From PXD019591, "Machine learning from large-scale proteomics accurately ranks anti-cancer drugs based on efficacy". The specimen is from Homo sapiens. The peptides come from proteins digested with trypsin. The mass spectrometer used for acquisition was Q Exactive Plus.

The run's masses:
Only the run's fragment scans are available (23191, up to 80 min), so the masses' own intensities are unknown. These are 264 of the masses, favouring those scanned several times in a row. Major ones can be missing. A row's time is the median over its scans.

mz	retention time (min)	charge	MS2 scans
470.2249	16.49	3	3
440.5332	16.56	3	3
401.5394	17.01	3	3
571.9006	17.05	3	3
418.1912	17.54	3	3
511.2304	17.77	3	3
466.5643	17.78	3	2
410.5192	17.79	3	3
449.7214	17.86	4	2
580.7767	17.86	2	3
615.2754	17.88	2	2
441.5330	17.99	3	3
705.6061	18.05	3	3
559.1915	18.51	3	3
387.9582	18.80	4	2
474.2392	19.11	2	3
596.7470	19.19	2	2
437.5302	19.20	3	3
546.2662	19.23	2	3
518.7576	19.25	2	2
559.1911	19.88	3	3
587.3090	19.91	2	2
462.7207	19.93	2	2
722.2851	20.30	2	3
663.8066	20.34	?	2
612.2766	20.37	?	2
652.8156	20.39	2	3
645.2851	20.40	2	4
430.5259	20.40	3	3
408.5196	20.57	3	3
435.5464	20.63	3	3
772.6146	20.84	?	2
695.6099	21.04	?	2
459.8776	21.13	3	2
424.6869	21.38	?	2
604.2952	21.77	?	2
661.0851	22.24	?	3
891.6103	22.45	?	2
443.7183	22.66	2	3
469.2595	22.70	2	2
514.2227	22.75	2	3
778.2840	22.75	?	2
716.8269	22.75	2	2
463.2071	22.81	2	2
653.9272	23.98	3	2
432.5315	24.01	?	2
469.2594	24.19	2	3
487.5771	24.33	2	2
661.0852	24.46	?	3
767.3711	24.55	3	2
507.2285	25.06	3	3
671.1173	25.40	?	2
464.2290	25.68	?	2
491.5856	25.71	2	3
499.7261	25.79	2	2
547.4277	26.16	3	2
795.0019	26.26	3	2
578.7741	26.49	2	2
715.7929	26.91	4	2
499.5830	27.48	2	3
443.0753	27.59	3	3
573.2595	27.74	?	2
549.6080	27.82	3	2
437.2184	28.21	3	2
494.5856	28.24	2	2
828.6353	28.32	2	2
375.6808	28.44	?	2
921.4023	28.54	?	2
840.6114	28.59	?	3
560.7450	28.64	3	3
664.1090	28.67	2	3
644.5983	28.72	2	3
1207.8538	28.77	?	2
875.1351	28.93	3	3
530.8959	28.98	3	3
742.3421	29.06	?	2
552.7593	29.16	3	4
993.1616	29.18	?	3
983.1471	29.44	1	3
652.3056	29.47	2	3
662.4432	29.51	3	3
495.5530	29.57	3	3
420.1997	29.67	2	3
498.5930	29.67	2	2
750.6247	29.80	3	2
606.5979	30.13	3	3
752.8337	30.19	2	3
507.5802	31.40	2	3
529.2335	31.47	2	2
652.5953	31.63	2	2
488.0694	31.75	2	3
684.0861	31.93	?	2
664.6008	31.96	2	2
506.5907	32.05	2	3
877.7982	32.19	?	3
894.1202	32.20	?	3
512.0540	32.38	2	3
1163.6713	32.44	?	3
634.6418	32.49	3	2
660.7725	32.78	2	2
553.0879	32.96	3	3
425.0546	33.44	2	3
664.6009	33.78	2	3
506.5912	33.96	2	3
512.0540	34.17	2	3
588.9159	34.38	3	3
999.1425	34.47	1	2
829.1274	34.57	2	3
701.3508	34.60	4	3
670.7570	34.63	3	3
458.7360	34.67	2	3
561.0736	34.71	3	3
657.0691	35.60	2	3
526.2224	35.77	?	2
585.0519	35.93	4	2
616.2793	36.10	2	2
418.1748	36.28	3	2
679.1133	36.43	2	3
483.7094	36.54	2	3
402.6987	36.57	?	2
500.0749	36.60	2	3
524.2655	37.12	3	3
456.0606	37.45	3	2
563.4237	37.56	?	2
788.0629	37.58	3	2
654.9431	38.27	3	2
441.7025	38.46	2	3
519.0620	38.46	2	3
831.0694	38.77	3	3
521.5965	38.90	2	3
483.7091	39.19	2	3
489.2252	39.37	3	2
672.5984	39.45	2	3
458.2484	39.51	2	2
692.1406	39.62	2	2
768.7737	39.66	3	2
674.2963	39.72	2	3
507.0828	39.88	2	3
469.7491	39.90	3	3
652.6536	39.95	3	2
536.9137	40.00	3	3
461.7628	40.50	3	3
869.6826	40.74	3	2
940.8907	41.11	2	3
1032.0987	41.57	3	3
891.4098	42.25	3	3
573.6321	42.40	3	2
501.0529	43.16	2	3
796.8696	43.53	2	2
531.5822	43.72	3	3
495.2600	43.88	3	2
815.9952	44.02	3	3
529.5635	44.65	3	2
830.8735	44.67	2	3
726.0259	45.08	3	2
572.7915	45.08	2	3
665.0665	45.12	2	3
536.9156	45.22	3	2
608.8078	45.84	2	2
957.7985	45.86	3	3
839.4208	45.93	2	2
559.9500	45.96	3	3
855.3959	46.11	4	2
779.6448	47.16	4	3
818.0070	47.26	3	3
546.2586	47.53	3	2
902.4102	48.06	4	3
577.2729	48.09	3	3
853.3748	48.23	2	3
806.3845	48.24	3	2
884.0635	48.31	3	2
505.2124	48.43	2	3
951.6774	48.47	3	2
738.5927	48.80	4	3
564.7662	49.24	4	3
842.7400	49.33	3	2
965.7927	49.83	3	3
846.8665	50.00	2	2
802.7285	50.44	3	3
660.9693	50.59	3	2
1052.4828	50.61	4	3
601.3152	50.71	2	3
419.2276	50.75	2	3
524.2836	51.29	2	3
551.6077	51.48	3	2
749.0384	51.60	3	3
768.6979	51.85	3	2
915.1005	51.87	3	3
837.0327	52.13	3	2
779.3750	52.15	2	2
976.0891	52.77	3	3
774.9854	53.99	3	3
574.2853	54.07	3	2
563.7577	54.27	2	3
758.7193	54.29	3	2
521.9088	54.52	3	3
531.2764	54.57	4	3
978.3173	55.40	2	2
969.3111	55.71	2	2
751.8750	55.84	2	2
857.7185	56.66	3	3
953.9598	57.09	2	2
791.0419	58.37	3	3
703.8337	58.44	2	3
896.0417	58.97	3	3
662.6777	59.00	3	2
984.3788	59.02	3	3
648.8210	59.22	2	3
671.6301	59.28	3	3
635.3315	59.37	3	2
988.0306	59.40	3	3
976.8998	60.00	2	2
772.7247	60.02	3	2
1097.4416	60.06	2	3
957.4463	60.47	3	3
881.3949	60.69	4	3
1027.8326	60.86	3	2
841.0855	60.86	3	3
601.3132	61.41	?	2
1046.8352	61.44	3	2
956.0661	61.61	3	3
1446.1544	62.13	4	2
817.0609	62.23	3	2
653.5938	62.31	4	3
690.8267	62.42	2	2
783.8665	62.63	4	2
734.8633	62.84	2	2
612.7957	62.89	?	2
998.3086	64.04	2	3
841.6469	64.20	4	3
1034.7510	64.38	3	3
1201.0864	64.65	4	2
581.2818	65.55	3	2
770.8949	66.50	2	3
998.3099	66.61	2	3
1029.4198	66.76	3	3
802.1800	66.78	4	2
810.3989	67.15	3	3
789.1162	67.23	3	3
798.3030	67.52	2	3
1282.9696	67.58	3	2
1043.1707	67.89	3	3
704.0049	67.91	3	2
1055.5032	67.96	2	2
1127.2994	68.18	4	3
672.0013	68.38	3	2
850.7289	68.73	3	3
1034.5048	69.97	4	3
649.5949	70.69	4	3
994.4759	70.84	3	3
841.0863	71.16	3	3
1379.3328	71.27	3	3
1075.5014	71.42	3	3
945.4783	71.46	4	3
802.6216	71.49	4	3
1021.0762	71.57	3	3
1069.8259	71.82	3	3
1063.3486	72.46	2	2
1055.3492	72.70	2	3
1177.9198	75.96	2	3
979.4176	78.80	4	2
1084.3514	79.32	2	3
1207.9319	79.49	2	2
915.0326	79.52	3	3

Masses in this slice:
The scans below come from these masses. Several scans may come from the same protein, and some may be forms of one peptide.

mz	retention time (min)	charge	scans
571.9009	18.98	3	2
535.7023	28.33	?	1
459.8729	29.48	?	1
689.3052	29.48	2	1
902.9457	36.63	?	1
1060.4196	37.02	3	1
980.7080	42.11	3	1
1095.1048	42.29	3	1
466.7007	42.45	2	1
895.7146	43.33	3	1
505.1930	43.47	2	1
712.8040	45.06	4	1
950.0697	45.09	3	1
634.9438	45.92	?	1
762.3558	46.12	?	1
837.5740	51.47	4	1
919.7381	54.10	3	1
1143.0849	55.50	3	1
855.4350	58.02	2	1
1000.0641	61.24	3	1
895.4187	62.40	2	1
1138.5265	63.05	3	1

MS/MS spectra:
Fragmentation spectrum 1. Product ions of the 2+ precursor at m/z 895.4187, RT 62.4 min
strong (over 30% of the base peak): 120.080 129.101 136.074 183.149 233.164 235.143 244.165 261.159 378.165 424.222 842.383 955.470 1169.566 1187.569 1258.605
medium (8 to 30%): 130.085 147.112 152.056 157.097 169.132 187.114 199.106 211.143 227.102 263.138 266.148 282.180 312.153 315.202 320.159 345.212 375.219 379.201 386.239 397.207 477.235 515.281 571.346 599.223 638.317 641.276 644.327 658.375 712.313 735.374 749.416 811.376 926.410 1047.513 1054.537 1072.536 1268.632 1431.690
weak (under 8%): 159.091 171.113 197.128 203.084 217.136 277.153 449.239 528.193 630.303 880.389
Identified fragments:
* 147.112 = y1
* 244.165 = y2
* 315.202 = y3
* 386.239 = y4
* 515.281 = y5
* 644.327 = y6
* 261.159 = b2
* 424.222 = b3
* 638.317 = b5
* 129.101 = y1-H2O
* 130.085 = y1-NH3
* 842.383 = y8-H3PO4
* 955.470 = y9-H3PO4
* 1054.537 = y10-H3PO4
* 1169.566 = y11-H3PO4
* 1268.632 = y12-H3PO4
* 1431.690 = y13-H3PO4
* 233.164 = a2
* 235.143 = internal YV-CO
* 263.138 = internal YV
* 277.153 = internal IY
* 378.165 = internal YVD
* 477.235 = internal YVDV
* 120.080 = F immonium
* 136.074 = Y immonium
Putative peptide: FIYVDVIS[+79.9663]EEEAAPK
Conf.: confident
Protein: SAM domain-containing protein SAMSN-1 (SAMSN1, Q9NSI8)

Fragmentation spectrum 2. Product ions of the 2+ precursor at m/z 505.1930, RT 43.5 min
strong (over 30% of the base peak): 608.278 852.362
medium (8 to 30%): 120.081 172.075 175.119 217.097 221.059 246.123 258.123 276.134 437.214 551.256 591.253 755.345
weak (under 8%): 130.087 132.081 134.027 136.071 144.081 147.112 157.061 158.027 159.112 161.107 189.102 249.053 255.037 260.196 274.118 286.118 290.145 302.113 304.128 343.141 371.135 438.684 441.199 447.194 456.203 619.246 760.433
Identified fragments:
* 175.119 = y1
* 290.145 = y2
* 437.214 = y3
* 551.256 = y4
* 276.134 = y4²⁺
* 608.278 = y5
* 755.345 = y6
* 255.037 = b2
* 591.253 = y5-NH3
* 157.061 = b2-H3PO4
* 304.128 = b3-H3PO4
* 456.203 = precursor-H3PO4²⁺
* 120.081 = F immonium
Putative peptide: SS[+79.9663]FGNFDR
Conf.: tentative
Other possibilities: S[+79.9663]SFGNFDR [tentative]
Protein: SAM domain-containing protein SAMSN-1 (SAMSN1, Q9NSI8)

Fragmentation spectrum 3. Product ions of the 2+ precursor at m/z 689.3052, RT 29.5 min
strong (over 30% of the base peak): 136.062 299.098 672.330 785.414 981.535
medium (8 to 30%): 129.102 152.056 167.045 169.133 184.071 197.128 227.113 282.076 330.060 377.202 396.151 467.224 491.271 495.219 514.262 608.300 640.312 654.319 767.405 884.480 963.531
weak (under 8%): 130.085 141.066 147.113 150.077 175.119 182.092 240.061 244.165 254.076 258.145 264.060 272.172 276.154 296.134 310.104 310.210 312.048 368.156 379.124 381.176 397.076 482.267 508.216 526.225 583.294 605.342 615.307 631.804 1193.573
Identified fragments:
* 147.113 = y1
* 276.154 = y2
* 377.202 = y3
* 514.262 = y4
* 615.307 = y5
* 672.330 = y6
* 785.414 = y7
* 884.480 = y8
* 981.535 = y9
* 491.271 = y9²⁺
* 397.076 = b3
* 129.102 = y1-H2O
* 130.085 = y1-NH3
* 258.145 = y2-H2O
* 654.319 = y6-H2O
* 767.405 = y7-H2O
* 963.531 = y9-H2O
* 482.267 = y9-H2O²⁺
* 583.294 = y11-H3PO4²⁺
* 184.071 = b2-H3PO4
* 299.098 = b3-H3PO4
* 396.151 = b4-H3PO4
* 495.219 = b5-H3PO4
* 608.300 = b6-H3PO4
* 640.312 = precursor-H3PO4²⁺
* 169.133 = internal PV-CO
* 197.128 = internal PV
* 296.134 = internal GTH
* 310.210 = internal PVI
* 368.156 = internal HTE
* 605.342 = internal PVIGTH
Putative peptide: NS[+79.9663]DPVIGTHTEK
Conf.: confident
Protein: SAM domain-containing protein SAMSN-1 (SAMSN1, Q9NSI8)

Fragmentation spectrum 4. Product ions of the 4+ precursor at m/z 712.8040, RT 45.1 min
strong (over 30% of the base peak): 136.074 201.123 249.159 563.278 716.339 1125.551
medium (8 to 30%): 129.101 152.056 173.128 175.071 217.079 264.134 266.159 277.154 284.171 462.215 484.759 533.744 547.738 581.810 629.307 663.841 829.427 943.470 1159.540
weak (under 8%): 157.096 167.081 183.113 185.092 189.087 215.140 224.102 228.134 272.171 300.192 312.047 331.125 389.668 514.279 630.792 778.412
Identified fragments:
* 284.171 = y2
* 514.279 = y4
* 629.307 = y5
* 716.339 = y6
* 829.427 = y7
* 943.470 = y8
* 1159.540 = y10
* 277.154 = b2
* 129.101 = y1-H2O
* 266.159 = y2-H2O
* 249.159 = a2
* 173.128 = internal LS-CO
* 183.113 = internal LS-H2O
* 201.123 = internal LS
* 228.134 = internal NL
* 331.125 = internal SEN
* 136.074 = Y immonium
Putative peptide: YIS[+79.9663]SGNSDNGKEDLESENLSDMVHK
Conf.: doubtful
Other possibilities: YISS[+79.9663]GNSDNGKEDLESENLSDMVHK [doubtful]; YISSGNS[+79.9663]DNGKEDLESENLSDMVHK [doubtful]
Protein: SAM domain-containing protein SAMSN-1 (SAMSN1, Q9NSI8)

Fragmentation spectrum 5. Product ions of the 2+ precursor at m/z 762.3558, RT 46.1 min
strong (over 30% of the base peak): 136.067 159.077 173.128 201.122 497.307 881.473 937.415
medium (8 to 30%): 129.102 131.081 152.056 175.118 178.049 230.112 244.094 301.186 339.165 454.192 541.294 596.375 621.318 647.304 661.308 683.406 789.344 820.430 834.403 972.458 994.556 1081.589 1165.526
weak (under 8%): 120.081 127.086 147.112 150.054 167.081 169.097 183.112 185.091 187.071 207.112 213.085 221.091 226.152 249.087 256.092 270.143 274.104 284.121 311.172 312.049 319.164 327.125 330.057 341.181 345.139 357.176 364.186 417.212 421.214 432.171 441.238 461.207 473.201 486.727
Identified fragments:
* 147.112 = y1
* 301.186 = y3
* 497.307 = y5
* 596.375 = y6
* 683.406 = y7
* 159.077 = b2
* 230.112 = b3
* 345.139 = b4
* 432.171 = b5
* 129.102 = y1-H2O
* 226.152 = y2-H2O
* 881.473 = y9-H3PO4
* 441.238 = y9-H3PO4²⁺
* 994.556 = y10-H3PO4
* 1081.589 = y11-H3PO4
* 541.294 = y11-H3PO4²⁺
* 327.125 = b4-H2O
* 131.081 = a2
* 256.092 = internal ADS-H2O
* 274.104 = internal ADS
Putative peptide: SAADSIS[+79.9663]ESVPVGPK
Conf.: confident
Protein: Ubiquitin carboxyl-terminal hydrolase 5 (USP5, P45974)

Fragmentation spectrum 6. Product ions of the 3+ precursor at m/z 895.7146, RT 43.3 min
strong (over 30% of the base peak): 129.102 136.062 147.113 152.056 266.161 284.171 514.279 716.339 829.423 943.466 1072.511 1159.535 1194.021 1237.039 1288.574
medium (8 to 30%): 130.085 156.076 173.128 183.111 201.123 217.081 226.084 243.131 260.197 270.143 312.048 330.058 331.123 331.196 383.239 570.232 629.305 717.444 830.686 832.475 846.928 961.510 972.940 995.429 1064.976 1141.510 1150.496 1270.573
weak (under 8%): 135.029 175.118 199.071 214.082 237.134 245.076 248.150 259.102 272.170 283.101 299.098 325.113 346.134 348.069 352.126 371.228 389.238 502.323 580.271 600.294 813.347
Identified fragments:
* 147.113 = y1
* 284.171 = y2
* 383.239 = y3
* 514.279 = y4
* 629.305 = y5
* 716.339 = y6
* 829.423 = y7
* 943.466 = y8
* 1072.511 = y9
* 1159.535 = y10
* 580.271 = y10²⁺
* 1288.574 = y11
* 201.123 = b2
* 129.102 = y1-H2O
* 130.085 = y1-NH3
* 266.161 = y2-H2O
* 1270.573 = y11-H2O
* 1064.976 = y19-H3PO4²⁺
* 1150.496 = y21-H3PO4²⁺
* 1194.021 = y22-H3PO4²⁺
* 183.111 = b2-H2O
* 270.143 = b3-H2O
* 173.128 = a2
* 199.071 = internal ES-H2O
* 217.081 = internal ES
* 237.134 = internal VH
* 243.131 = internal LE
* 245.076 = internal ED
* 259.102 = internal SGN
* 331.123 = internal SEN
* 346.134 = internal SSGN
Putative peptide: ISSGNS[+79.9663]DNGKEDLESENLSDMVHK
Conf.: fairly confident
Protein: SAM domain-containing protein SAMSN-1 (SAMSN1, Q9NSI8)

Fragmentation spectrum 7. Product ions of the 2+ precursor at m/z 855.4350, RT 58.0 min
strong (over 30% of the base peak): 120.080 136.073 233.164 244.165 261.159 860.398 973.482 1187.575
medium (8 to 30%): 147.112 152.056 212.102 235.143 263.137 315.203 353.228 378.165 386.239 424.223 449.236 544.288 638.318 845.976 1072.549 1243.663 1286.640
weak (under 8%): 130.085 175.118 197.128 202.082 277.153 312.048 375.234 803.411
Against scan 1, the neutral mass is about 79.97 Da lighter. The peaks in common include scan 1's b2, b3, b5, y1, y2, y3 and y4.
Identified fragments:
* 147.112 = y1
* 244.165 = y2
* 315.203 = y3
* 386.239 = y4
* 860.398 = y8
* 973.482 = y9
* 1072.549 = y10
* 1187.575 = y11
* 1286.640 = y12
* 261.159 = b2
* 424.223 = b3
* 638.318 = b5
* 130.085 = y1-NH3
* 233.164 = a2
* 235.143 = internal YV-CO
* 263.137 = internal YV
* 277.153 = internal IY
* 378.165 = internal YVD
* 120.080 = F immonium
* 136.073 = Y immonium
Putative peptide: FIYVDVISEEEAAPK
Conf.: confident
Protein: SAM domain-containing protein SAMSN-1 (SAMSN1, Q9NSI8)

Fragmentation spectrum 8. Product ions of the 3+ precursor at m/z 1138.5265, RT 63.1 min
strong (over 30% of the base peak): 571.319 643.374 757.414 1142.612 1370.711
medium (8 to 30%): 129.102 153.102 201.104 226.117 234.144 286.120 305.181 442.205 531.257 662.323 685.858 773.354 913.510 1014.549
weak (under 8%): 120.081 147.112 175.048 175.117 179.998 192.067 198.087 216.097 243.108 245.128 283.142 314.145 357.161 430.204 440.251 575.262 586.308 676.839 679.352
Identified fragments:
* 147.112 = y1
* 234.144 = y2
* 305.181 = y3
* 643.374 = y6
* 757.414 = y7
* 913.510 = y9
* 1014.549 = y10
* 1142.612 = y12
* 1370.711 = y14
* 685.858 = y14²⁺
* 129.102 = y1-H2O
* 442.205 = b5-H2O
* 198.087 = internal NT-H2O
* 216.097 = internal NT
* 226.117 = internal QP
* 243.108 = internal GGQ
* 245.128 = internal PF
* 286.120 = internal PMG
* 314.145 = internal QAGG
* 357.161 = internal QPM
* 430.204 = internal PFGQ
* 531.257 = internal PFSQA
* 120.081 = F immonium
Putative peptide: MGITGNTS[+79.9663]PFGQPFSQAGGQPMGATGVNPQLASK
Conf.: leaning
Other possibilities: MGIT[+79.9663]GNTSPFGQPFSQAGGQPMGATGVNPQLASK [doubtful]; MGITGNTSPFGQPFS[+79.9663]QAGGQPMGATGVNPQLASK [doubtful]; MGITGNT[+79.9663]SPFGQPFSQAGGQPMGATGVNPQLASK [doubtful]
Protein: CREB-binding protein (CREBBP, Q92793)

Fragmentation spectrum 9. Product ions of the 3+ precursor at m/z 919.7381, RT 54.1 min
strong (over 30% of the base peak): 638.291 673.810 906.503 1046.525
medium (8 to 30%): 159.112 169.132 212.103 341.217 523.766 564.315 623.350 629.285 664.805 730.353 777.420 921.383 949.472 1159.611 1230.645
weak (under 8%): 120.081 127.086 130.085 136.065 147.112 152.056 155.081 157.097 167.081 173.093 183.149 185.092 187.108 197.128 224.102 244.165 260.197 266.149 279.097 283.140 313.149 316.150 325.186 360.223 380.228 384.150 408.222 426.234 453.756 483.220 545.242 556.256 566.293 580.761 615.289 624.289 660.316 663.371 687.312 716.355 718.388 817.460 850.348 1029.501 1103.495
Identified fragments: no assignments
Putative peptide: unknown

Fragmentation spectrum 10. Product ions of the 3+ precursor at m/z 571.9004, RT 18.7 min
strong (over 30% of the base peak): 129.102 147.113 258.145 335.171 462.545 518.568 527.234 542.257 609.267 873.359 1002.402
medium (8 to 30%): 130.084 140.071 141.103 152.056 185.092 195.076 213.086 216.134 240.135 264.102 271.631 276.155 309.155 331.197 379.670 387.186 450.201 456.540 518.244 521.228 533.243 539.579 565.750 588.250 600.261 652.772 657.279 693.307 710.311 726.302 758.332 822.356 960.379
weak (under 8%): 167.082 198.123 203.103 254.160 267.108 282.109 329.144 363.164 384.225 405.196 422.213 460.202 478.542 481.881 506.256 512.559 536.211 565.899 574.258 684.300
Identified fragments:
* 147.113 = y1
* 276.155 = y2
* 405.196 = y3
* 203.103 = y3²⁺
* 542.257 = y4
* 271.631 = y4²⁺
* 657.279 = y5
* 329.144 = y5²⁺
* 758.332 = y6
* 379.670 = y6²⁺
* 873.359 = y7
* 1002.402 = y8
* 565.750 = y9²⁺
* 609.267 = y10²⁺
* 129.102 = y1-H2O
* 130.084 = y1-NH3
* 258.145 = y2-H2O
* 387.186 = y3-H2O
* 600.261 = y10-H2O²⁺
* 693.307 = y12-H3PO4²⁺
* 213.086 = b2-H2O
* 565.899 = precursor-H2O³⁺
* 198.123 = internal SK-H2O
* 216.134 = internal SK
* 267.108 = internal HE
* 460.202 = internal SKED
Putative peptide: ETS[+79.9663]VSKEDTDHEEK
Conf.: leaning
Other possibilities: ETSVS[+79.9663]KEDTDHEEK [doubtful]; ET[+79.9663]SVSKEDTDHEEK [doubtful]
Protein: PC4 and SFRS1-interacting protein (PSIP1, O75475)

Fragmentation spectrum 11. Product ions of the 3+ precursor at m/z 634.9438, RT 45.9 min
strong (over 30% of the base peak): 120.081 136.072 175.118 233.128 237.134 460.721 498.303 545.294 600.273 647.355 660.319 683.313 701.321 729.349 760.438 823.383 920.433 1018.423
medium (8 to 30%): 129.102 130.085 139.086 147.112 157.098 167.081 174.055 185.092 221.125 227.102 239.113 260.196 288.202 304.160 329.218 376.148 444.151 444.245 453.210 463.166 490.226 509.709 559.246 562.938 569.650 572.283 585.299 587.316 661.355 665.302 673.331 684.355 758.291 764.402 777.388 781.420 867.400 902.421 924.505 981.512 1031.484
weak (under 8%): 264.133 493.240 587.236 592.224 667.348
Identified fragments:
* 147.112 = y1
* 260.196 = y2
* 758.291 = y6
* 1018.423 = y8
* 509.709 = y8²⁺
* 237.134 = b2
* 453.210 = b4
* 600.273 = b5
* 701.321 = b6
* 129.102 = y1-H2O
* 130.085 = y1-NH3
* 329.218 = y3-H3PO4
* 444.245 = y4-H3PO4
* 545.294 = y5-H3PO4
* 660.319 = y6-H3PO4
* 823.383 = y7-H3PO4
* 920.433 = y8-H3PO4
* 460.721 = y8-H3PO4²⁺
* 683.313 = b6-H2O
* 867.400 = b8-H2O
* 572.283 = a5
* 673.331 = a6
* 157.098 = internal PS-CO
* 167.081 = internal PS-H2O
* 185.092 = internal PS
* 239.113 = internal HT
* 376.148 = internal PYD
* 592.224 = internal PYDTD
* 120.081 = F immonium
Putative peptide: VHTDFTPSPYDTDS[+79.9663]LK
Conf.: fairly confident
Protein: SAM domain-containing protein SAMSN-1 (SAMSN1, Q9NSI8) (or a close relative)

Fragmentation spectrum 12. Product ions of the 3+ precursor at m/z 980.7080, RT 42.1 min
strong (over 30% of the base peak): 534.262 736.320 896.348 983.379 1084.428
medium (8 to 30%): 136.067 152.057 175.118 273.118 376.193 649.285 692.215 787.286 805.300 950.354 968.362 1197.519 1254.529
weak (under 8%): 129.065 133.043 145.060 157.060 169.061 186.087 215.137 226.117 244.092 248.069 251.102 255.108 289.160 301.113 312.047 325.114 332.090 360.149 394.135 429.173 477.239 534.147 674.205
Identified fragments:
* 175.118 = y1
* 289.160 = y2
* 376.193 = y3
* 477.239 = y4
* 534.262 = y5
* 649.285 = y6
* 736.320 = y7
* 896.348 = y8
* 983.379 = y9
* 1084.428 = y10
* 1197.519 = y11
* 1254.529 = y12
* 360.149 = y7-NH3²⁺
* 692.215 = b7-H3PO4
* 805.300 = b8-H3PO4
* 968.362 = b9-H3PO4
* 145.060 = internal SG
* 186.087 = internal GQ
* 215.137 = internal IT
* 248.069 = internal SC[+57.0215]
* 251.102 = internal YS
* 255.108 = internal SGQ-H2O
* 273.118 = internal SGQ
* 133.043 = C(cam) immonium
Putative peptide: ASDS[+79.9663]M[+15.9949]DSLYSGQSSSSGITSC[+57.0215]SDGTSNR
Conf.: doubtful
Other possibilities: ASDSM[+15.9949]DS[+79.9663]LYSGQSSSSGITSC[+57.0215]SDGTSNR [doubtful]; AS[+79.9663]DSM[+15.9949]DSLYSGQSSSSGITSC[+57.0215]SDGTSNR [doubtful]
Protein: SAM domain-containing protein SAMSN-1 (SAMSN1, Q9NSI8)

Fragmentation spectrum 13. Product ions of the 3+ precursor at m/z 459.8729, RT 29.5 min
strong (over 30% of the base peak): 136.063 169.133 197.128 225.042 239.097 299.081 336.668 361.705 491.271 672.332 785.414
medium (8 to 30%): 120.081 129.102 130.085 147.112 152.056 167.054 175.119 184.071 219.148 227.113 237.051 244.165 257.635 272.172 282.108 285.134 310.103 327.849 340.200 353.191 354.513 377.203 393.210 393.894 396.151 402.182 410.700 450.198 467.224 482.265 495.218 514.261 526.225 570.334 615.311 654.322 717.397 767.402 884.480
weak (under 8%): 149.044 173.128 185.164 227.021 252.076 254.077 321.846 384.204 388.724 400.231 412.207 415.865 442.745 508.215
Same neutral mass as scan 3, in a different charge state and at about the same time. The peaks in common include that scan's y1, y3, y4, y5, y6, y7, y8 and y9²⁺.
Identified fragments:
* 147.112 = y1
* 377.203 = y3
* 514.261 = y4
* 257.635 = y4²⁺
* 615.311 = y5
* 672.332 = y6
* 336.668 = y6²⁺
* 785.414 = y7
* 393.210 = y7²⁺
* 884.480 = y8
* 442.745 = y8²⁺
* 491.271 = y9²⁺
* 327.849 = y9³⁺
* 129.102 = y1-H2O
* 130.085 = y1-NH3
* 654.322 = y6-H2O
* 767.402 = y7-H2O
* 384.204 = y7-H2O²⁺
* 482.265 = y9-H2O²⁺
* 184.071 = b2-H3PO4
* 396.151 = b4-H3PO4
* 495.218 = b5-H3PO4
* 169.133 = internal PV-CO
* 197.128 = internal PV
Putative peptide: NS[+79.9663]DPVIGTHTEK
Conf.: confident
Protein: SAM domain-containing protein SAMSN-1 (SAMSN1, Q9NSI8)

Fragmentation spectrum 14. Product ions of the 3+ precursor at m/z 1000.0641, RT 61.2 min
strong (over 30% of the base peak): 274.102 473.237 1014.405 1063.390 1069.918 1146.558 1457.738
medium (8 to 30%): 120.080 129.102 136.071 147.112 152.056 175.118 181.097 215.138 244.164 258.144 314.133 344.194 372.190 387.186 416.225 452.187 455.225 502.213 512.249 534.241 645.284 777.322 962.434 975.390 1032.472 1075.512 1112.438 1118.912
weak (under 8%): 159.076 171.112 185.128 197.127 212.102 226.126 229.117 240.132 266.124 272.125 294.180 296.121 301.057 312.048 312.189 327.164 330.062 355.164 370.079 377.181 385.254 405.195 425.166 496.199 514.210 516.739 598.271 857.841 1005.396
Identified fragments: no assignments
Putative peptide: no confident match
Some peaks fit a peptide that may have been co-isolated: ADHQPLTEASYVNLPTIALC[+57.0215]NTDSPLR (3+), giving y1 175.118, y3 385.254, b4 452.187, y8 962.434, y10 1146.558, y13 1457.738

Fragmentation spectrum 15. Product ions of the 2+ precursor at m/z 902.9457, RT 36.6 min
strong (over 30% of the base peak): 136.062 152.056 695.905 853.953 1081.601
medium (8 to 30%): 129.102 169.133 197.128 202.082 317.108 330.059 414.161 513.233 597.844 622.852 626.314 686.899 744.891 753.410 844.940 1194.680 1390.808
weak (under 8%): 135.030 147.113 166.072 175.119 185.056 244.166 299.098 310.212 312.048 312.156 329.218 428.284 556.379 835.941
Identified fragments:
* 147.113 = y1
* 744.891 = y13²⁺
* 202.082 = b2
* 317.108 = b3
* 414.161 = b4
* 513.233 = b5
* 626.314 = b6
* 129.102 = y1-H2O
* 329.218 = y3-H3PO4
* 428.284 = y4-H3PO4
* 556.379 = y5-H3PO4
* 1081.601 = y10-H3PO4
* 1194.680 = y11-H3PO4
* 597.844 = y11-H3PO4²⁺
* 1390.808 = y13-H3PO4
* 695.905 = y13-H3PO4²⁺
* 185.056 = b2-NH3
* 299.098 = b3-H2O
* 853.953 = precursor-H3PO4²⁺
* 169.133 = internal PV-CO
* 197.128 = internal PV
* 310.212 = internal PVI
* 312.156 = internal DPV
Putative peptide: NSDPVIGTHTEKVS[+79.9663]LK
Conf.: fairly confident
Protein: SAM domain-containing protein SAMSN-1 (SAMSN1, Q9NSI8)

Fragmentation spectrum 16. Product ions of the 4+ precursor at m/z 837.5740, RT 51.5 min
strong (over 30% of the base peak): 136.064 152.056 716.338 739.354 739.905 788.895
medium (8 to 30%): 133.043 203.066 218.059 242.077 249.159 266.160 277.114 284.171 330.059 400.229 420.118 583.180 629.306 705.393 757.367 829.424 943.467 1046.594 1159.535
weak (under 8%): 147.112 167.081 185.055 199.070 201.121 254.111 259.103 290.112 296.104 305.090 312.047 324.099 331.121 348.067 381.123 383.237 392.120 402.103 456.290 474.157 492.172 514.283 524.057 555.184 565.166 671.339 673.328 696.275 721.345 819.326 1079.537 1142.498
Identified fragments:
* 147.112 = y1
* 284.171 = y2
* 383.237 = y3
* 514.283 = y4
* 629.306 = y5
* 716.338 = y6
* 829.424 = y7
* 943.467 = y8
* 1159.535 = y10
* 203.066 = b2
* 420.118 = b4
* 583.180 = b5
* 266.160 = y2-H2O
* 185.055 = b2-H2O
* 242.077 = b3-H2O
* 402.103 = b4-H2O
* 565.166 = b5-H2O
* 392.120 = a4
* 555.184 = a5
* 305.090 = internal SGC[+57.0215]
* 331.121 = internal SEN
* 381.123 = internal GC[+57.0215]Y
* 133.043 = C(cam) immonium
Putative peptide: DSGC[+57.0215]YISS[+79.9663]GNS[+79.9663]DNGKEDLESENLSDMVHK
Conf.: doubtful
Other possibilities: DSGC[+57.0215]YIS[+79.9663]SGNS[+79.9663]DNGKEDLESENLSDMVHK [doubtful]; DSGC[+57.0215]YIS[+79.9663]S[+79.9663]GNSDNGKEDLESENLSDMVHK [doubtful]
Protein: SAM domain-containing protein SAMSN-1 (SAMSN1, Q9NSI8)

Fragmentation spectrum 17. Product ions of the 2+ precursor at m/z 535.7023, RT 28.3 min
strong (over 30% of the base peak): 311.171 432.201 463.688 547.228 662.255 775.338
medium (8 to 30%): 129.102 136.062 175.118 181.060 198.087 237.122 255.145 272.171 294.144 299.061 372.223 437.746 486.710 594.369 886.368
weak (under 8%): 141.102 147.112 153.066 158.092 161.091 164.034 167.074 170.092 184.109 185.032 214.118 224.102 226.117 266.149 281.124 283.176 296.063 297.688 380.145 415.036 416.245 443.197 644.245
Identified fragments:
* 175.118 = y1
* 272.171 = y2
* 432.201 = y3
* 547.228 = y4
* 662.255 = y5
* 775.338 = y6
* 296.063 = b2
* 158.092 = y1-NH3
* 255.145 = y2-NH3
* 644.245 = y5-H2O
* 886.368 = y7-NH3
* 443.197 = y7-H2O²⁺
* 198.087 = b2-H3PO4
* 311.171 = b3-H3PO4
* 486.710 = precursor-H3PO4²⁺
Putative peptide: S[+79.9663]QLDDC[+57.0215]PR
Conf.: confident
Protein: SAM domain-containing protein SAMSN-1 (SAMSN1, Q9NSI8)

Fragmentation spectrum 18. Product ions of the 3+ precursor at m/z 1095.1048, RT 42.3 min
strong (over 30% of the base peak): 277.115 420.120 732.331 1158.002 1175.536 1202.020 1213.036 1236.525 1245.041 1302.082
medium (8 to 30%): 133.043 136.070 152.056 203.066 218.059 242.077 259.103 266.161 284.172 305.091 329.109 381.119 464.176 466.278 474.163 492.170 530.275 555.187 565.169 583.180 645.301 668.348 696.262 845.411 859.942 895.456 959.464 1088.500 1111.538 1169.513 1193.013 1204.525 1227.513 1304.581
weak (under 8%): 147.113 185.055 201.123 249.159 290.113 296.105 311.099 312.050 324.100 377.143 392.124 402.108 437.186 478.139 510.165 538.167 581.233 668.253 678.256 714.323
Identified fragments:
* 147.113 = y1
* 284.172 = y2
* 530.275 = y4
* 645.301 = y5
* 732.331 = y6
* 845.411 = y7
* 959.464 = y8
* 1088.500 = y9
* 1175.536 = y10
* 1304.581 = y11
* 203.066 = b2
* 420.120 = b4
* 583.180 = b5
* 696.262 = b6
* 266.161 = y2-H2O
* 466.278 = y4-CH4SO
* 714.323 = y6-H2O
* 895.456 = y8-CH4SO
* 1111.538 = y10-CH4SO
* 1202.020 = y22-H3PO4²⁺
* 1302.082 = y24-H3PO4²⁺
* 185.055 = b2-H2O
* 242.077 = b3-H2O
* 402.108 = b4-H2O
* 565.169 = b5-H2O
* 678.256 = b6-H2O
* 1227.513 = b23-H3PO4²⁺
* 392.124 = a4
* 555.187 = a5
* 259.103 = internal GNS
* 305.091 = internal SGC[+57.0215]
* 381.119 = internal GC[+57.0215]Y
* 437.186 = internal C[+57.0215]YI
* 133.043 = C(cam) immonium
Putative peptide: DSGC[+57.0215]YISS[+79.9663]GNSDNGKEDLESENLSDM[+15.9949]VHK
Conf.: tentative
Other possibilities: DSGC[+57.0215]YISSGNS[+79.9663]DNGKEDLESENLSDM[+15.9949]VHK [tentative]
Protein: SAM domain-containing protein SAMSN-1 (SAMSN1, Q9NSI8)

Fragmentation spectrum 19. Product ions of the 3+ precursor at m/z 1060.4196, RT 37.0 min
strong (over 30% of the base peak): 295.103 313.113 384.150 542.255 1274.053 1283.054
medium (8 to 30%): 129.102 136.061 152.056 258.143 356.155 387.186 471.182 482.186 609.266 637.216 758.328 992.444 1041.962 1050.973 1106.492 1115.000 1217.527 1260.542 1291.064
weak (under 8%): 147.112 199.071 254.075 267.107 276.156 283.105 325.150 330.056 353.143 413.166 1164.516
Identified fragments:
* 147.112 = y1
* 276.156 = y2
* 542.255 = y4
* 758.328 = y6
* 1217.527 = y10
* 609.266 = y10²⁺
* 199.071 = b2
* 313.113 = b3
* 384.150 = b4
* 471.182 = b5
* 129.102 = y1-H2O
* 258.143 = y2-H2O
* 387.186 = y3-H2O
* 1050.973 = y18-H3PO4²⁺
* 295.103 = b3-H2O
* 356.155 = a4
* 267.107 = internal HE
Putative peptide: [-17.0265]-QSNASS[+79.9663]DVEVEEKETS[+79.9663]VSKEDTDHEEK
Conf.: tentative
Other possibilities: [-17.0265]-QSNASS[+79.9663]DVEVEEKET[+79.9663]SVSKEDTDHEEK [doubtful]; [-17.0265]-QSNASSDVEVEEKET[+79.9663]S[+79.9663]VSKEDTDHEEK [doubtful]
Protein: PC4 and SFRS1-interacting protein (PSIP1, O75475), if the peptide is right

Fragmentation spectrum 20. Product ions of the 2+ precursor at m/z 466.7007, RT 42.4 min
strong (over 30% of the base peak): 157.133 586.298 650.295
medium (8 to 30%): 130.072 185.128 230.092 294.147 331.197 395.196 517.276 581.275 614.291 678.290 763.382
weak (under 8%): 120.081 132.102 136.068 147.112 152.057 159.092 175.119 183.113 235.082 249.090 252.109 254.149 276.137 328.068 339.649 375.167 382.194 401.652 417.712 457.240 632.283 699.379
Identified fragments:
* 147.112 = y1
* 294.147 = y2
* 395.196 = y3
* 581.275 = y4
* 185.128 = b2
* 276.137 = y2-H2O
* 331.197 = y3-CH4SO
* 517.276 = y4-CH4SO
* 650.295 = y5-H3PO4
* 763.382 = y6-H3PO4
* 382.194 = y6-H3PO4²⁺
* 254.149 = b3-H3PO4
* 157.133 = a2
* 417.712 = precursor-H3PO4²⁺
* 249.090 = internal TM[+15.9949]
* 159.092 = W immonium
Putative peptide: AIS[+79.9663]WTM[+15.9949]K
Conf.: confident
Protein: SAM domain-containing protein SAMSN-1 (SAMSN1, Q9NSI8)

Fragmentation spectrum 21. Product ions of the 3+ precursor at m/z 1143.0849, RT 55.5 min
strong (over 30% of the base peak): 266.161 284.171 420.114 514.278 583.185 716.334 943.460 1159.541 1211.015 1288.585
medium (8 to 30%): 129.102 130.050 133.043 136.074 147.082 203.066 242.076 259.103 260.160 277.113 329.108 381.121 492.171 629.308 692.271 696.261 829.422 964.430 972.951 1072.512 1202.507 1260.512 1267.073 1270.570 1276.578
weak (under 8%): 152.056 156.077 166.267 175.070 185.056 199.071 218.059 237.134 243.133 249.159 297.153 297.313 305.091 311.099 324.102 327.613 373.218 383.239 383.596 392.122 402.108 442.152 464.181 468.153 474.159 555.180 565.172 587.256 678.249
Compared with scan 6, this peptide measures about 742.11 Da heavier. Recurring here: scan 6's y4, y5, y6, y7, y8, y9, y10 and y11.
Identified fragments:
* 284.171 = y2
* 383.239 = y3
* 514.278 = y4
* 629.308 = y5
* 716.334 = y6
* 829.422 = y7
* 943.460 = y8
* 1072.512 = y9
* 1159.541 = y10
* 1288.585 = y11
* 972.951 = y17²⁺
* 203.066 = b2
* 420.114 = b4
* 583.185 = b5
* 696.261 = b6
* 129.102 = y1-H2O
* 266.161 = y2-H2O
* 1270.570 = y11-H2O
* 964.430 = y17-NH3²⁺
* 185.056 = b2-H2O
* 242.076 = b3-H2O
* 402.108 = b4-H2O
* 565.172 = b5-H2O
* 678.249 = b6-H2O
* 175.070 = a2
* 392.122 = a4
* 218.059 = internal GC[+57.0215]
* 237.134 = internal VH
* 243.133 = internal LE
* 305.091 = internal SGC[+57.0215]
* 324.102 = internal C[+57.0215]Y
* 381.121 = internal GC[+57.0215]Y
* 468.153 = internal SGC[+57.0215]Y
* 133.043 = C(cam) immonium
* 136.074 = Y immonium
Putative peptide: DSGC[+57.0215]YIS[+79.9663]S[+79.9663]GNS[+79.9663]DNGKEDLESENLSDMVHK
Conf.: fairly confident
Protein: SAM domain-containing protein SAMSN-1 (SAMSN1, Q9NSI8)

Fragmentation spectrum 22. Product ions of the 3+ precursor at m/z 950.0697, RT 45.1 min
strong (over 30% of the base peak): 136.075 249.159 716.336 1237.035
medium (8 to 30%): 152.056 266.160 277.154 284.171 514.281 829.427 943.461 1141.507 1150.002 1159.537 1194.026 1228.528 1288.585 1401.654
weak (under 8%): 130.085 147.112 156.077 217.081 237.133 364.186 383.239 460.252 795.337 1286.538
Compared with scan 6, the neutral mass is about 163.07 Da heavier. Shared peaks include scan 6's y2, y3, y4, y6, y7, y8, y10 and y11. Shifted by that mass: that scan's b2 to 364.186 (b3 here).
Identified fragments:
* 147.112 = y1
* 284.171 = y2
* 383.239 = y3
* 514.281 = y4
* 716.336 = y6
* 829.427 = y7
* 943.461 = y8
* 1159.537 = y10
* 1288.585 = y11
* 1401.654 = y12
* 1286.538 = y23²⁺
* 277.154 = b2
* 364.186 = b3
* 130.085 = y1-NH3
* 266.160 = y2-H2O
* 1194.026 = y22-H3PO4²⁺
* 249.159 = a2
* 217.081 = internal ES
* 237.133 = internal VH
* 136.075 = Y immonium
Putative peptide: YISSGNS[+79.9663]DNGKEDLESENLSDMVHK
Conf.: tentative
Other possibilities: YISS[+79.9663]GNSDNGKEDLESENLSDMVHK [tentative]
Protein: SAM domain-containing protein SAMSN-1 (SAMSN1, Q9NSI8)

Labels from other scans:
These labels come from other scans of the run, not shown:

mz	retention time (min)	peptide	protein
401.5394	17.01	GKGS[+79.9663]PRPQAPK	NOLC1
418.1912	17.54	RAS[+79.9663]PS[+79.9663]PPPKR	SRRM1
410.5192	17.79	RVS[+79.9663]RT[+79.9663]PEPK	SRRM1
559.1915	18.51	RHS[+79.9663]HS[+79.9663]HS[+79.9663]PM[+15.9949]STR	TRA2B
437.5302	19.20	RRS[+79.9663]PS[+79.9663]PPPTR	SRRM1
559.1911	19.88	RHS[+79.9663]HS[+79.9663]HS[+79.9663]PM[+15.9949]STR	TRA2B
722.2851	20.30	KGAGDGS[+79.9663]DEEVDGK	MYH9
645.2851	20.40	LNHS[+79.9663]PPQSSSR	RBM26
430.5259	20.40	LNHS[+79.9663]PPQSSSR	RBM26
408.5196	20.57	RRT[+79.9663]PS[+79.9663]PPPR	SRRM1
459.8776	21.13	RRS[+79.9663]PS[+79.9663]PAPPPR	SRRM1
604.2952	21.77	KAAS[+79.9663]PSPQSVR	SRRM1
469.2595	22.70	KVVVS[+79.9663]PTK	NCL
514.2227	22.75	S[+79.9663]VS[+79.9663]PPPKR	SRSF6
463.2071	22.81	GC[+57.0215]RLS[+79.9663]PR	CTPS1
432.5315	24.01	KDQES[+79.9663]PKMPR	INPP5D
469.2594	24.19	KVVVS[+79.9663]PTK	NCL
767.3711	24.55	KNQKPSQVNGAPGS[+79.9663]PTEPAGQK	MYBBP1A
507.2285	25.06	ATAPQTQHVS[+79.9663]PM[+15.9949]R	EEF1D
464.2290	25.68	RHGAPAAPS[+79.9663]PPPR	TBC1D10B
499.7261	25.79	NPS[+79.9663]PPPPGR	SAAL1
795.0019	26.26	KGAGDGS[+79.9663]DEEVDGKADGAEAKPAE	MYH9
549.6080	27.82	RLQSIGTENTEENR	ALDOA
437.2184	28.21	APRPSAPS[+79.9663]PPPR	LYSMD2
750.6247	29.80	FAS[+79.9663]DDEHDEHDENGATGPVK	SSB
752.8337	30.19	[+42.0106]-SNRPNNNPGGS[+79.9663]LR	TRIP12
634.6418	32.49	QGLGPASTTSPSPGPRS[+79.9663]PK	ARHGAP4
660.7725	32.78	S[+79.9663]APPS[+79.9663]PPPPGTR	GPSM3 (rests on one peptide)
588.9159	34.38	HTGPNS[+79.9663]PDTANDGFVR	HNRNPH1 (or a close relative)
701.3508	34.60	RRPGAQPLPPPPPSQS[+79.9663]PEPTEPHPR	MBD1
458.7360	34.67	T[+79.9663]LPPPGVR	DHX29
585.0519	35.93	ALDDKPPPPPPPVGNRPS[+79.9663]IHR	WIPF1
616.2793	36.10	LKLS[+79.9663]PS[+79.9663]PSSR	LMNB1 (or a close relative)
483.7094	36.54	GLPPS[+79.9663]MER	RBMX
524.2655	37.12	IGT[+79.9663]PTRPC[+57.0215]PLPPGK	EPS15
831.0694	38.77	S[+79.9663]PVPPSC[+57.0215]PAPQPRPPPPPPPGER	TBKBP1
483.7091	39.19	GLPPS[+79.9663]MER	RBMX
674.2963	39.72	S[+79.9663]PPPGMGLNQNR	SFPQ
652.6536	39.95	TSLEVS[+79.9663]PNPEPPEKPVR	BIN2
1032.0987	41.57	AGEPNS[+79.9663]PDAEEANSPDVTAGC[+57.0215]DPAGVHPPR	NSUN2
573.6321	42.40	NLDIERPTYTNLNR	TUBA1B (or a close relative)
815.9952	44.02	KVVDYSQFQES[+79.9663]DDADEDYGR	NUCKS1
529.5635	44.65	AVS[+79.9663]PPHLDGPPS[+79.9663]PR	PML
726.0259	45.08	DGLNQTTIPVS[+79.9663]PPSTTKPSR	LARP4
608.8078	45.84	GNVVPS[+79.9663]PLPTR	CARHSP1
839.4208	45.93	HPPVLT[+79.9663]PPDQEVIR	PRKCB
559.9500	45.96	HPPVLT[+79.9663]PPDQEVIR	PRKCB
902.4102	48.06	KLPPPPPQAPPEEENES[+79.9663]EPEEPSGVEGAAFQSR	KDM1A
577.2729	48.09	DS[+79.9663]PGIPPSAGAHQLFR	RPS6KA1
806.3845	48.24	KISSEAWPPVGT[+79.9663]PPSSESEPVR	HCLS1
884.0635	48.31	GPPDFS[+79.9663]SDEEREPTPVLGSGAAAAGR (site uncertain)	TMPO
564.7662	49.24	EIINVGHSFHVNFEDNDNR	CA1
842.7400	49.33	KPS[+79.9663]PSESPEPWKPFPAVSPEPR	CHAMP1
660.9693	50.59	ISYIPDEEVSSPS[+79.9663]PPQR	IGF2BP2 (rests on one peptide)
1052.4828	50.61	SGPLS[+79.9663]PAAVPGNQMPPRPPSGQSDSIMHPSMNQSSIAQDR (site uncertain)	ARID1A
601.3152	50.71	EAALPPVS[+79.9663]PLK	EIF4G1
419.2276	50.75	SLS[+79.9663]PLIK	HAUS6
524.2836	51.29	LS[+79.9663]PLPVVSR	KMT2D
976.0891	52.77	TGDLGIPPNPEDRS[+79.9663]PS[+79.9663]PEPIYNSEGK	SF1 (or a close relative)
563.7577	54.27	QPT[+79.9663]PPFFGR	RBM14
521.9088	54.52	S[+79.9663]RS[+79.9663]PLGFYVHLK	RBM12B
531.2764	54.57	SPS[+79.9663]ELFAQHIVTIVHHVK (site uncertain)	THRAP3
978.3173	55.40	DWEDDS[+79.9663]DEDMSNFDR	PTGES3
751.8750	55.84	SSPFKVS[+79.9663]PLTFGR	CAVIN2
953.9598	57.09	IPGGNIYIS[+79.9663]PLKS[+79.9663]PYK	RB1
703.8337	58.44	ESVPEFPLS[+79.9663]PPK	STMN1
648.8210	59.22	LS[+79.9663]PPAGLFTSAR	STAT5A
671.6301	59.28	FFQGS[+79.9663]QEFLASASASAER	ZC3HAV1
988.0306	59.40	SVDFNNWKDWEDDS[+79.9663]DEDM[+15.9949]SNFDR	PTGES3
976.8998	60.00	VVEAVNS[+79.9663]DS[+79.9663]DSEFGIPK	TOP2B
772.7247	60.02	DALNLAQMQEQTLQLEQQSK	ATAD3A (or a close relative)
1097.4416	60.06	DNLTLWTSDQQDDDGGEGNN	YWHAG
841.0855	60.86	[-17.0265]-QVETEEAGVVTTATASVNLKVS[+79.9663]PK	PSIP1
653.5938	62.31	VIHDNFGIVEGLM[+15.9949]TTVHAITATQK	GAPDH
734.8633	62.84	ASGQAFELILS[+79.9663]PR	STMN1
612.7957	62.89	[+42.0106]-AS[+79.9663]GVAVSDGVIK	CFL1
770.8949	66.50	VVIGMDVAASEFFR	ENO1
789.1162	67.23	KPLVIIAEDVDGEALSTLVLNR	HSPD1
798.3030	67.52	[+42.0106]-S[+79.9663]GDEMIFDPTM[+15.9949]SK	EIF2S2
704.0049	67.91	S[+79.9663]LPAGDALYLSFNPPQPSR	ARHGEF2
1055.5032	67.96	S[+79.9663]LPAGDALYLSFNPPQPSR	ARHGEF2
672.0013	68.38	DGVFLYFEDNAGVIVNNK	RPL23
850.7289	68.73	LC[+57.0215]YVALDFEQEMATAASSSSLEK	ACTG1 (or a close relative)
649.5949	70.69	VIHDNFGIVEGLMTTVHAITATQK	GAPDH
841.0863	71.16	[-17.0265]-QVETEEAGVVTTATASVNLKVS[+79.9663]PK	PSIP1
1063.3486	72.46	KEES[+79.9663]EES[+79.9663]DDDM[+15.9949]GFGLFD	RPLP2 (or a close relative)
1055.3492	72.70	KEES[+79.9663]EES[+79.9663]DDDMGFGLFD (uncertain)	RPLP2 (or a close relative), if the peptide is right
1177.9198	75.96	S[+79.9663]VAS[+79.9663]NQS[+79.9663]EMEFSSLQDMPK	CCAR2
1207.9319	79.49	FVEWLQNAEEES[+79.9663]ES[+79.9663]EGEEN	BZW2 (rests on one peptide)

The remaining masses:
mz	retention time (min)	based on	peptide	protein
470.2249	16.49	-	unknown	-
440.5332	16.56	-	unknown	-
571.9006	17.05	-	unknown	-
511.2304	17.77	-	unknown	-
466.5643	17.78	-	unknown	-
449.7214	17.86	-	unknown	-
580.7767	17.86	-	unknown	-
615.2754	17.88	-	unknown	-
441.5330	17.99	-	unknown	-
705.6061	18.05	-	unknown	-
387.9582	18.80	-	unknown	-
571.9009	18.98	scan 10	ETS[+79.9663]VSKEDTDHEEK (site uncertain)	PSIP1
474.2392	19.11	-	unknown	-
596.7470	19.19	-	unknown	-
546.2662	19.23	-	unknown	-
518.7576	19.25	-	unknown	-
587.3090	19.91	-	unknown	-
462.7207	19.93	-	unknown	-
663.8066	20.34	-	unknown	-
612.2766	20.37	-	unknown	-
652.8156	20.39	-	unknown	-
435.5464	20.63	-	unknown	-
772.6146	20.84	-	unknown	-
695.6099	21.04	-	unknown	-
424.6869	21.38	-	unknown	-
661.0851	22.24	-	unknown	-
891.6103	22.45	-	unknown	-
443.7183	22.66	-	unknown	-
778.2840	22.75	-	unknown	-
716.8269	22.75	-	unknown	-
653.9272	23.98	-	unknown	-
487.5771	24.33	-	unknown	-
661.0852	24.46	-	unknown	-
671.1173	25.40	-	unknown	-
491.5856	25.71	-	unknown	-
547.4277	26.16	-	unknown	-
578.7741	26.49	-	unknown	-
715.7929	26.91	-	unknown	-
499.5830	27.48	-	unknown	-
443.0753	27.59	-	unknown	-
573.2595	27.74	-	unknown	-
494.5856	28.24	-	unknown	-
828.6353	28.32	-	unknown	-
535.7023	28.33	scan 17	S[+79.9663]QLDDC[+57.0215]PR	SAMSN1
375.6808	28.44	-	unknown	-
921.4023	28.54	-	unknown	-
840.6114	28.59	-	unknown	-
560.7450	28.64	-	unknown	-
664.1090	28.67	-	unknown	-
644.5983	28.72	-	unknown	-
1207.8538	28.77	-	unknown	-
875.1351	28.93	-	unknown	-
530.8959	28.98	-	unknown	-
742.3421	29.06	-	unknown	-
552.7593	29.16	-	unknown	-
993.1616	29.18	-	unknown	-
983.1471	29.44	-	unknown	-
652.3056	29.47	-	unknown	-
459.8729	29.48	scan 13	NS[+79.9663]DPVIGTHTEK	SAMSN1
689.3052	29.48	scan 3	NS[+79.9663]DPVIGTHTEK	SAMSN1
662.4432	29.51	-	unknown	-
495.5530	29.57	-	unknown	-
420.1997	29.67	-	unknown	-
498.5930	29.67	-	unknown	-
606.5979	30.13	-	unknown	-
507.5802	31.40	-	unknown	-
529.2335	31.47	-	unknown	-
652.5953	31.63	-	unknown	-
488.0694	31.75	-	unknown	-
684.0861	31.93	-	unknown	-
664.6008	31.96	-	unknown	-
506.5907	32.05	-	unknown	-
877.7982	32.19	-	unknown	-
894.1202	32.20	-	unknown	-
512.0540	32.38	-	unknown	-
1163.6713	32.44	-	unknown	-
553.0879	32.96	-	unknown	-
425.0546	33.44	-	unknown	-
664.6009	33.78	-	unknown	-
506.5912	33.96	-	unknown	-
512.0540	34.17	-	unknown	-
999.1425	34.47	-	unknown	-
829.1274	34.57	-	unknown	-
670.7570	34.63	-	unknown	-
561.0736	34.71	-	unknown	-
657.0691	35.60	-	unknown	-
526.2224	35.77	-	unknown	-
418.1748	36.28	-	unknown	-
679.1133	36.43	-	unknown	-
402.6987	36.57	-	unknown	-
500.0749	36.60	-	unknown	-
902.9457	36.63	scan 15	NSDPVIGTHTEKVS[+79.9663]LK	SAMSN1
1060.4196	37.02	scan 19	[-17.0265]-QSNASS[+79.9663]DVEVEEKETS[+79.9663]VSKEDTDHEEK (only a guess)	PSIP1, if the peptide is right
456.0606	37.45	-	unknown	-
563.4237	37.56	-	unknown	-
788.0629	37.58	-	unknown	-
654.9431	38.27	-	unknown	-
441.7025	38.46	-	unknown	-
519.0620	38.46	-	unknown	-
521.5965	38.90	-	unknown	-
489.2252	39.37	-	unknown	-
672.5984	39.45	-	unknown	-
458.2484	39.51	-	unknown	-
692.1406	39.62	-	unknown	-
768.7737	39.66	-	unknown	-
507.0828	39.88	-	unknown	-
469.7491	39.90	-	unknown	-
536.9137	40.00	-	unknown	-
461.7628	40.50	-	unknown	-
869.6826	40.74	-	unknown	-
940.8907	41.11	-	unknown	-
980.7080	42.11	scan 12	ASDS[+79.9663]M[+15.9949]DSLYSGQSSSSGITSC[+57.0215]SDGTSNR (site uncertain)	SAMSN1
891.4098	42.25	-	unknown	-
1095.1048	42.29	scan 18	DSGC[+57.0215]YISS[+79.9663]GNSDNGKEDLESENLSDM[+15.9949]VHK (site uncertain)	SAMSN1
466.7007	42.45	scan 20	AIS[+79.9663]WTM[+15.9949]K	SAMSN1
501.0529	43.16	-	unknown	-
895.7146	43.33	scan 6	ISSGNS[+79.9663]DNGKEDLESENLSDMVHK	SAMSN1
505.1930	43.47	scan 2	SS[+79.9663]FGNFDR (site uncertain)	SAMSN1
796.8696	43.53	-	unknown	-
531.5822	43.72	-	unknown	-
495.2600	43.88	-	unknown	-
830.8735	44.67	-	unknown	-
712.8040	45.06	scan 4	YIS[+79.9663]SGNSDNGKEDLESENLSDMVHK (site uncertain)	SAMSN1
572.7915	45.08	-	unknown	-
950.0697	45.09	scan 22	YISSGNS[+79.9663]DNGKEDLESENLSDMVHK (site uncertain)	SAMSN1
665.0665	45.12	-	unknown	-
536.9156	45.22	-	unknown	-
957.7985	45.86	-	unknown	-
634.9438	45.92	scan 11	VHTDFTPSPYDTDS[+79.9663]LK	SAMSN1 (or a close relative)
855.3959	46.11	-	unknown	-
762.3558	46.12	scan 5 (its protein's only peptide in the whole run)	SAADSIS[+79.9663]ESVPVGPK	USP5 (rests on one peptide)
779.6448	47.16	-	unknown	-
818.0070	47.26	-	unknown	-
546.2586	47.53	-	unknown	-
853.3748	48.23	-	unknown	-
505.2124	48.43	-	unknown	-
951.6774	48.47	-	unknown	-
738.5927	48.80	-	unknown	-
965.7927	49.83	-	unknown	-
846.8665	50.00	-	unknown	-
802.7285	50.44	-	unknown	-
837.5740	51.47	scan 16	DSGC[+57.0215]YISS[+79.9663]GNS[+79.9663]DNGKEDLESENLSDMVHK (site uncertain)	SAMSN1
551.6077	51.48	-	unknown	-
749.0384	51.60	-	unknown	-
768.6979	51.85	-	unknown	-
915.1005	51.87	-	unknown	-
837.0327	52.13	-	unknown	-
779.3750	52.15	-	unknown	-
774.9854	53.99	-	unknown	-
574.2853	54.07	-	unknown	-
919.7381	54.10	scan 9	unknown	-
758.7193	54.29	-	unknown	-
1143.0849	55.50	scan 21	DSGC[+57.0215]YIS[+79.9663]S[+79.9663]GNS[+79.9663]DNGKEDLESENLSDMVHK	SAMSN1
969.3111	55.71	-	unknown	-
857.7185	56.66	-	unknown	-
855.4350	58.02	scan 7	FIYVDVISEEEAAPK	SAMSN1
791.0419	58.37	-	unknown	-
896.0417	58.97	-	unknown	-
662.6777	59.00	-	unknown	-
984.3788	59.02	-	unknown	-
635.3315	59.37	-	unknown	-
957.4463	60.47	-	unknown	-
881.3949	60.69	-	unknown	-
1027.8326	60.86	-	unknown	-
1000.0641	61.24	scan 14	unknown	-
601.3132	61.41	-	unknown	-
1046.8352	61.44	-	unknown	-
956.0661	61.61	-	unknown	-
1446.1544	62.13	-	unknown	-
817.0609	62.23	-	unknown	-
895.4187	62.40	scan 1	FIYVDVIS[+79.9663]EEEAAPK	SAMSN1
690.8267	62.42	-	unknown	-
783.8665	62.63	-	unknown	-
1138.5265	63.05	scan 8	MGITGNTS[+79.9663]PFGQPFSQAGGQPMGATGVNPQLASK (site uncertain)	CREBBP
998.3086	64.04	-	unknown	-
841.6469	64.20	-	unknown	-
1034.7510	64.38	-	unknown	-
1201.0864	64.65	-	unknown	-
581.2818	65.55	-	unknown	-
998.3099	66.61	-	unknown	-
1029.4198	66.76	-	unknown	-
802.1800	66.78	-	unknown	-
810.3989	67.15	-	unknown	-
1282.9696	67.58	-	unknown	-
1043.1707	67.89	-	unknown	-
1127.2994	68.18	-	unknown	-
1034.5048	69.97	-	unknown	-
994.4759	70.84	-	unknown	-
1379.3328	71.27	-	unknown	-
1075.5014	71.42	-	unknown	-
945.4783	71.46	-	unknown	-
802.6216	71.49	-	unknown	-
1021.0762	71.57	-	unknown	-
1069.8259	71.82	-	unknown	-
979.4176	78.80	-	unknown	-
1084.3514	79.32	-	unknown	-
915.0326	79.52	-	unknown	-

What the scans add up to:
- Scans 1, 2, 3, 4, 6, 7, 11, 12, 13, 15, 16, 17, 18, 20, 21 and 22: 11 peptides of SAM domain-containing protein SAMSN-1 (SAMSN1, Q9NSI8). These scans cover residues 22-29, 72-78, 106-149, 170-185, 216-230 and 329-365 of its 373 residues. 1 of the peptides could also come from a close relative.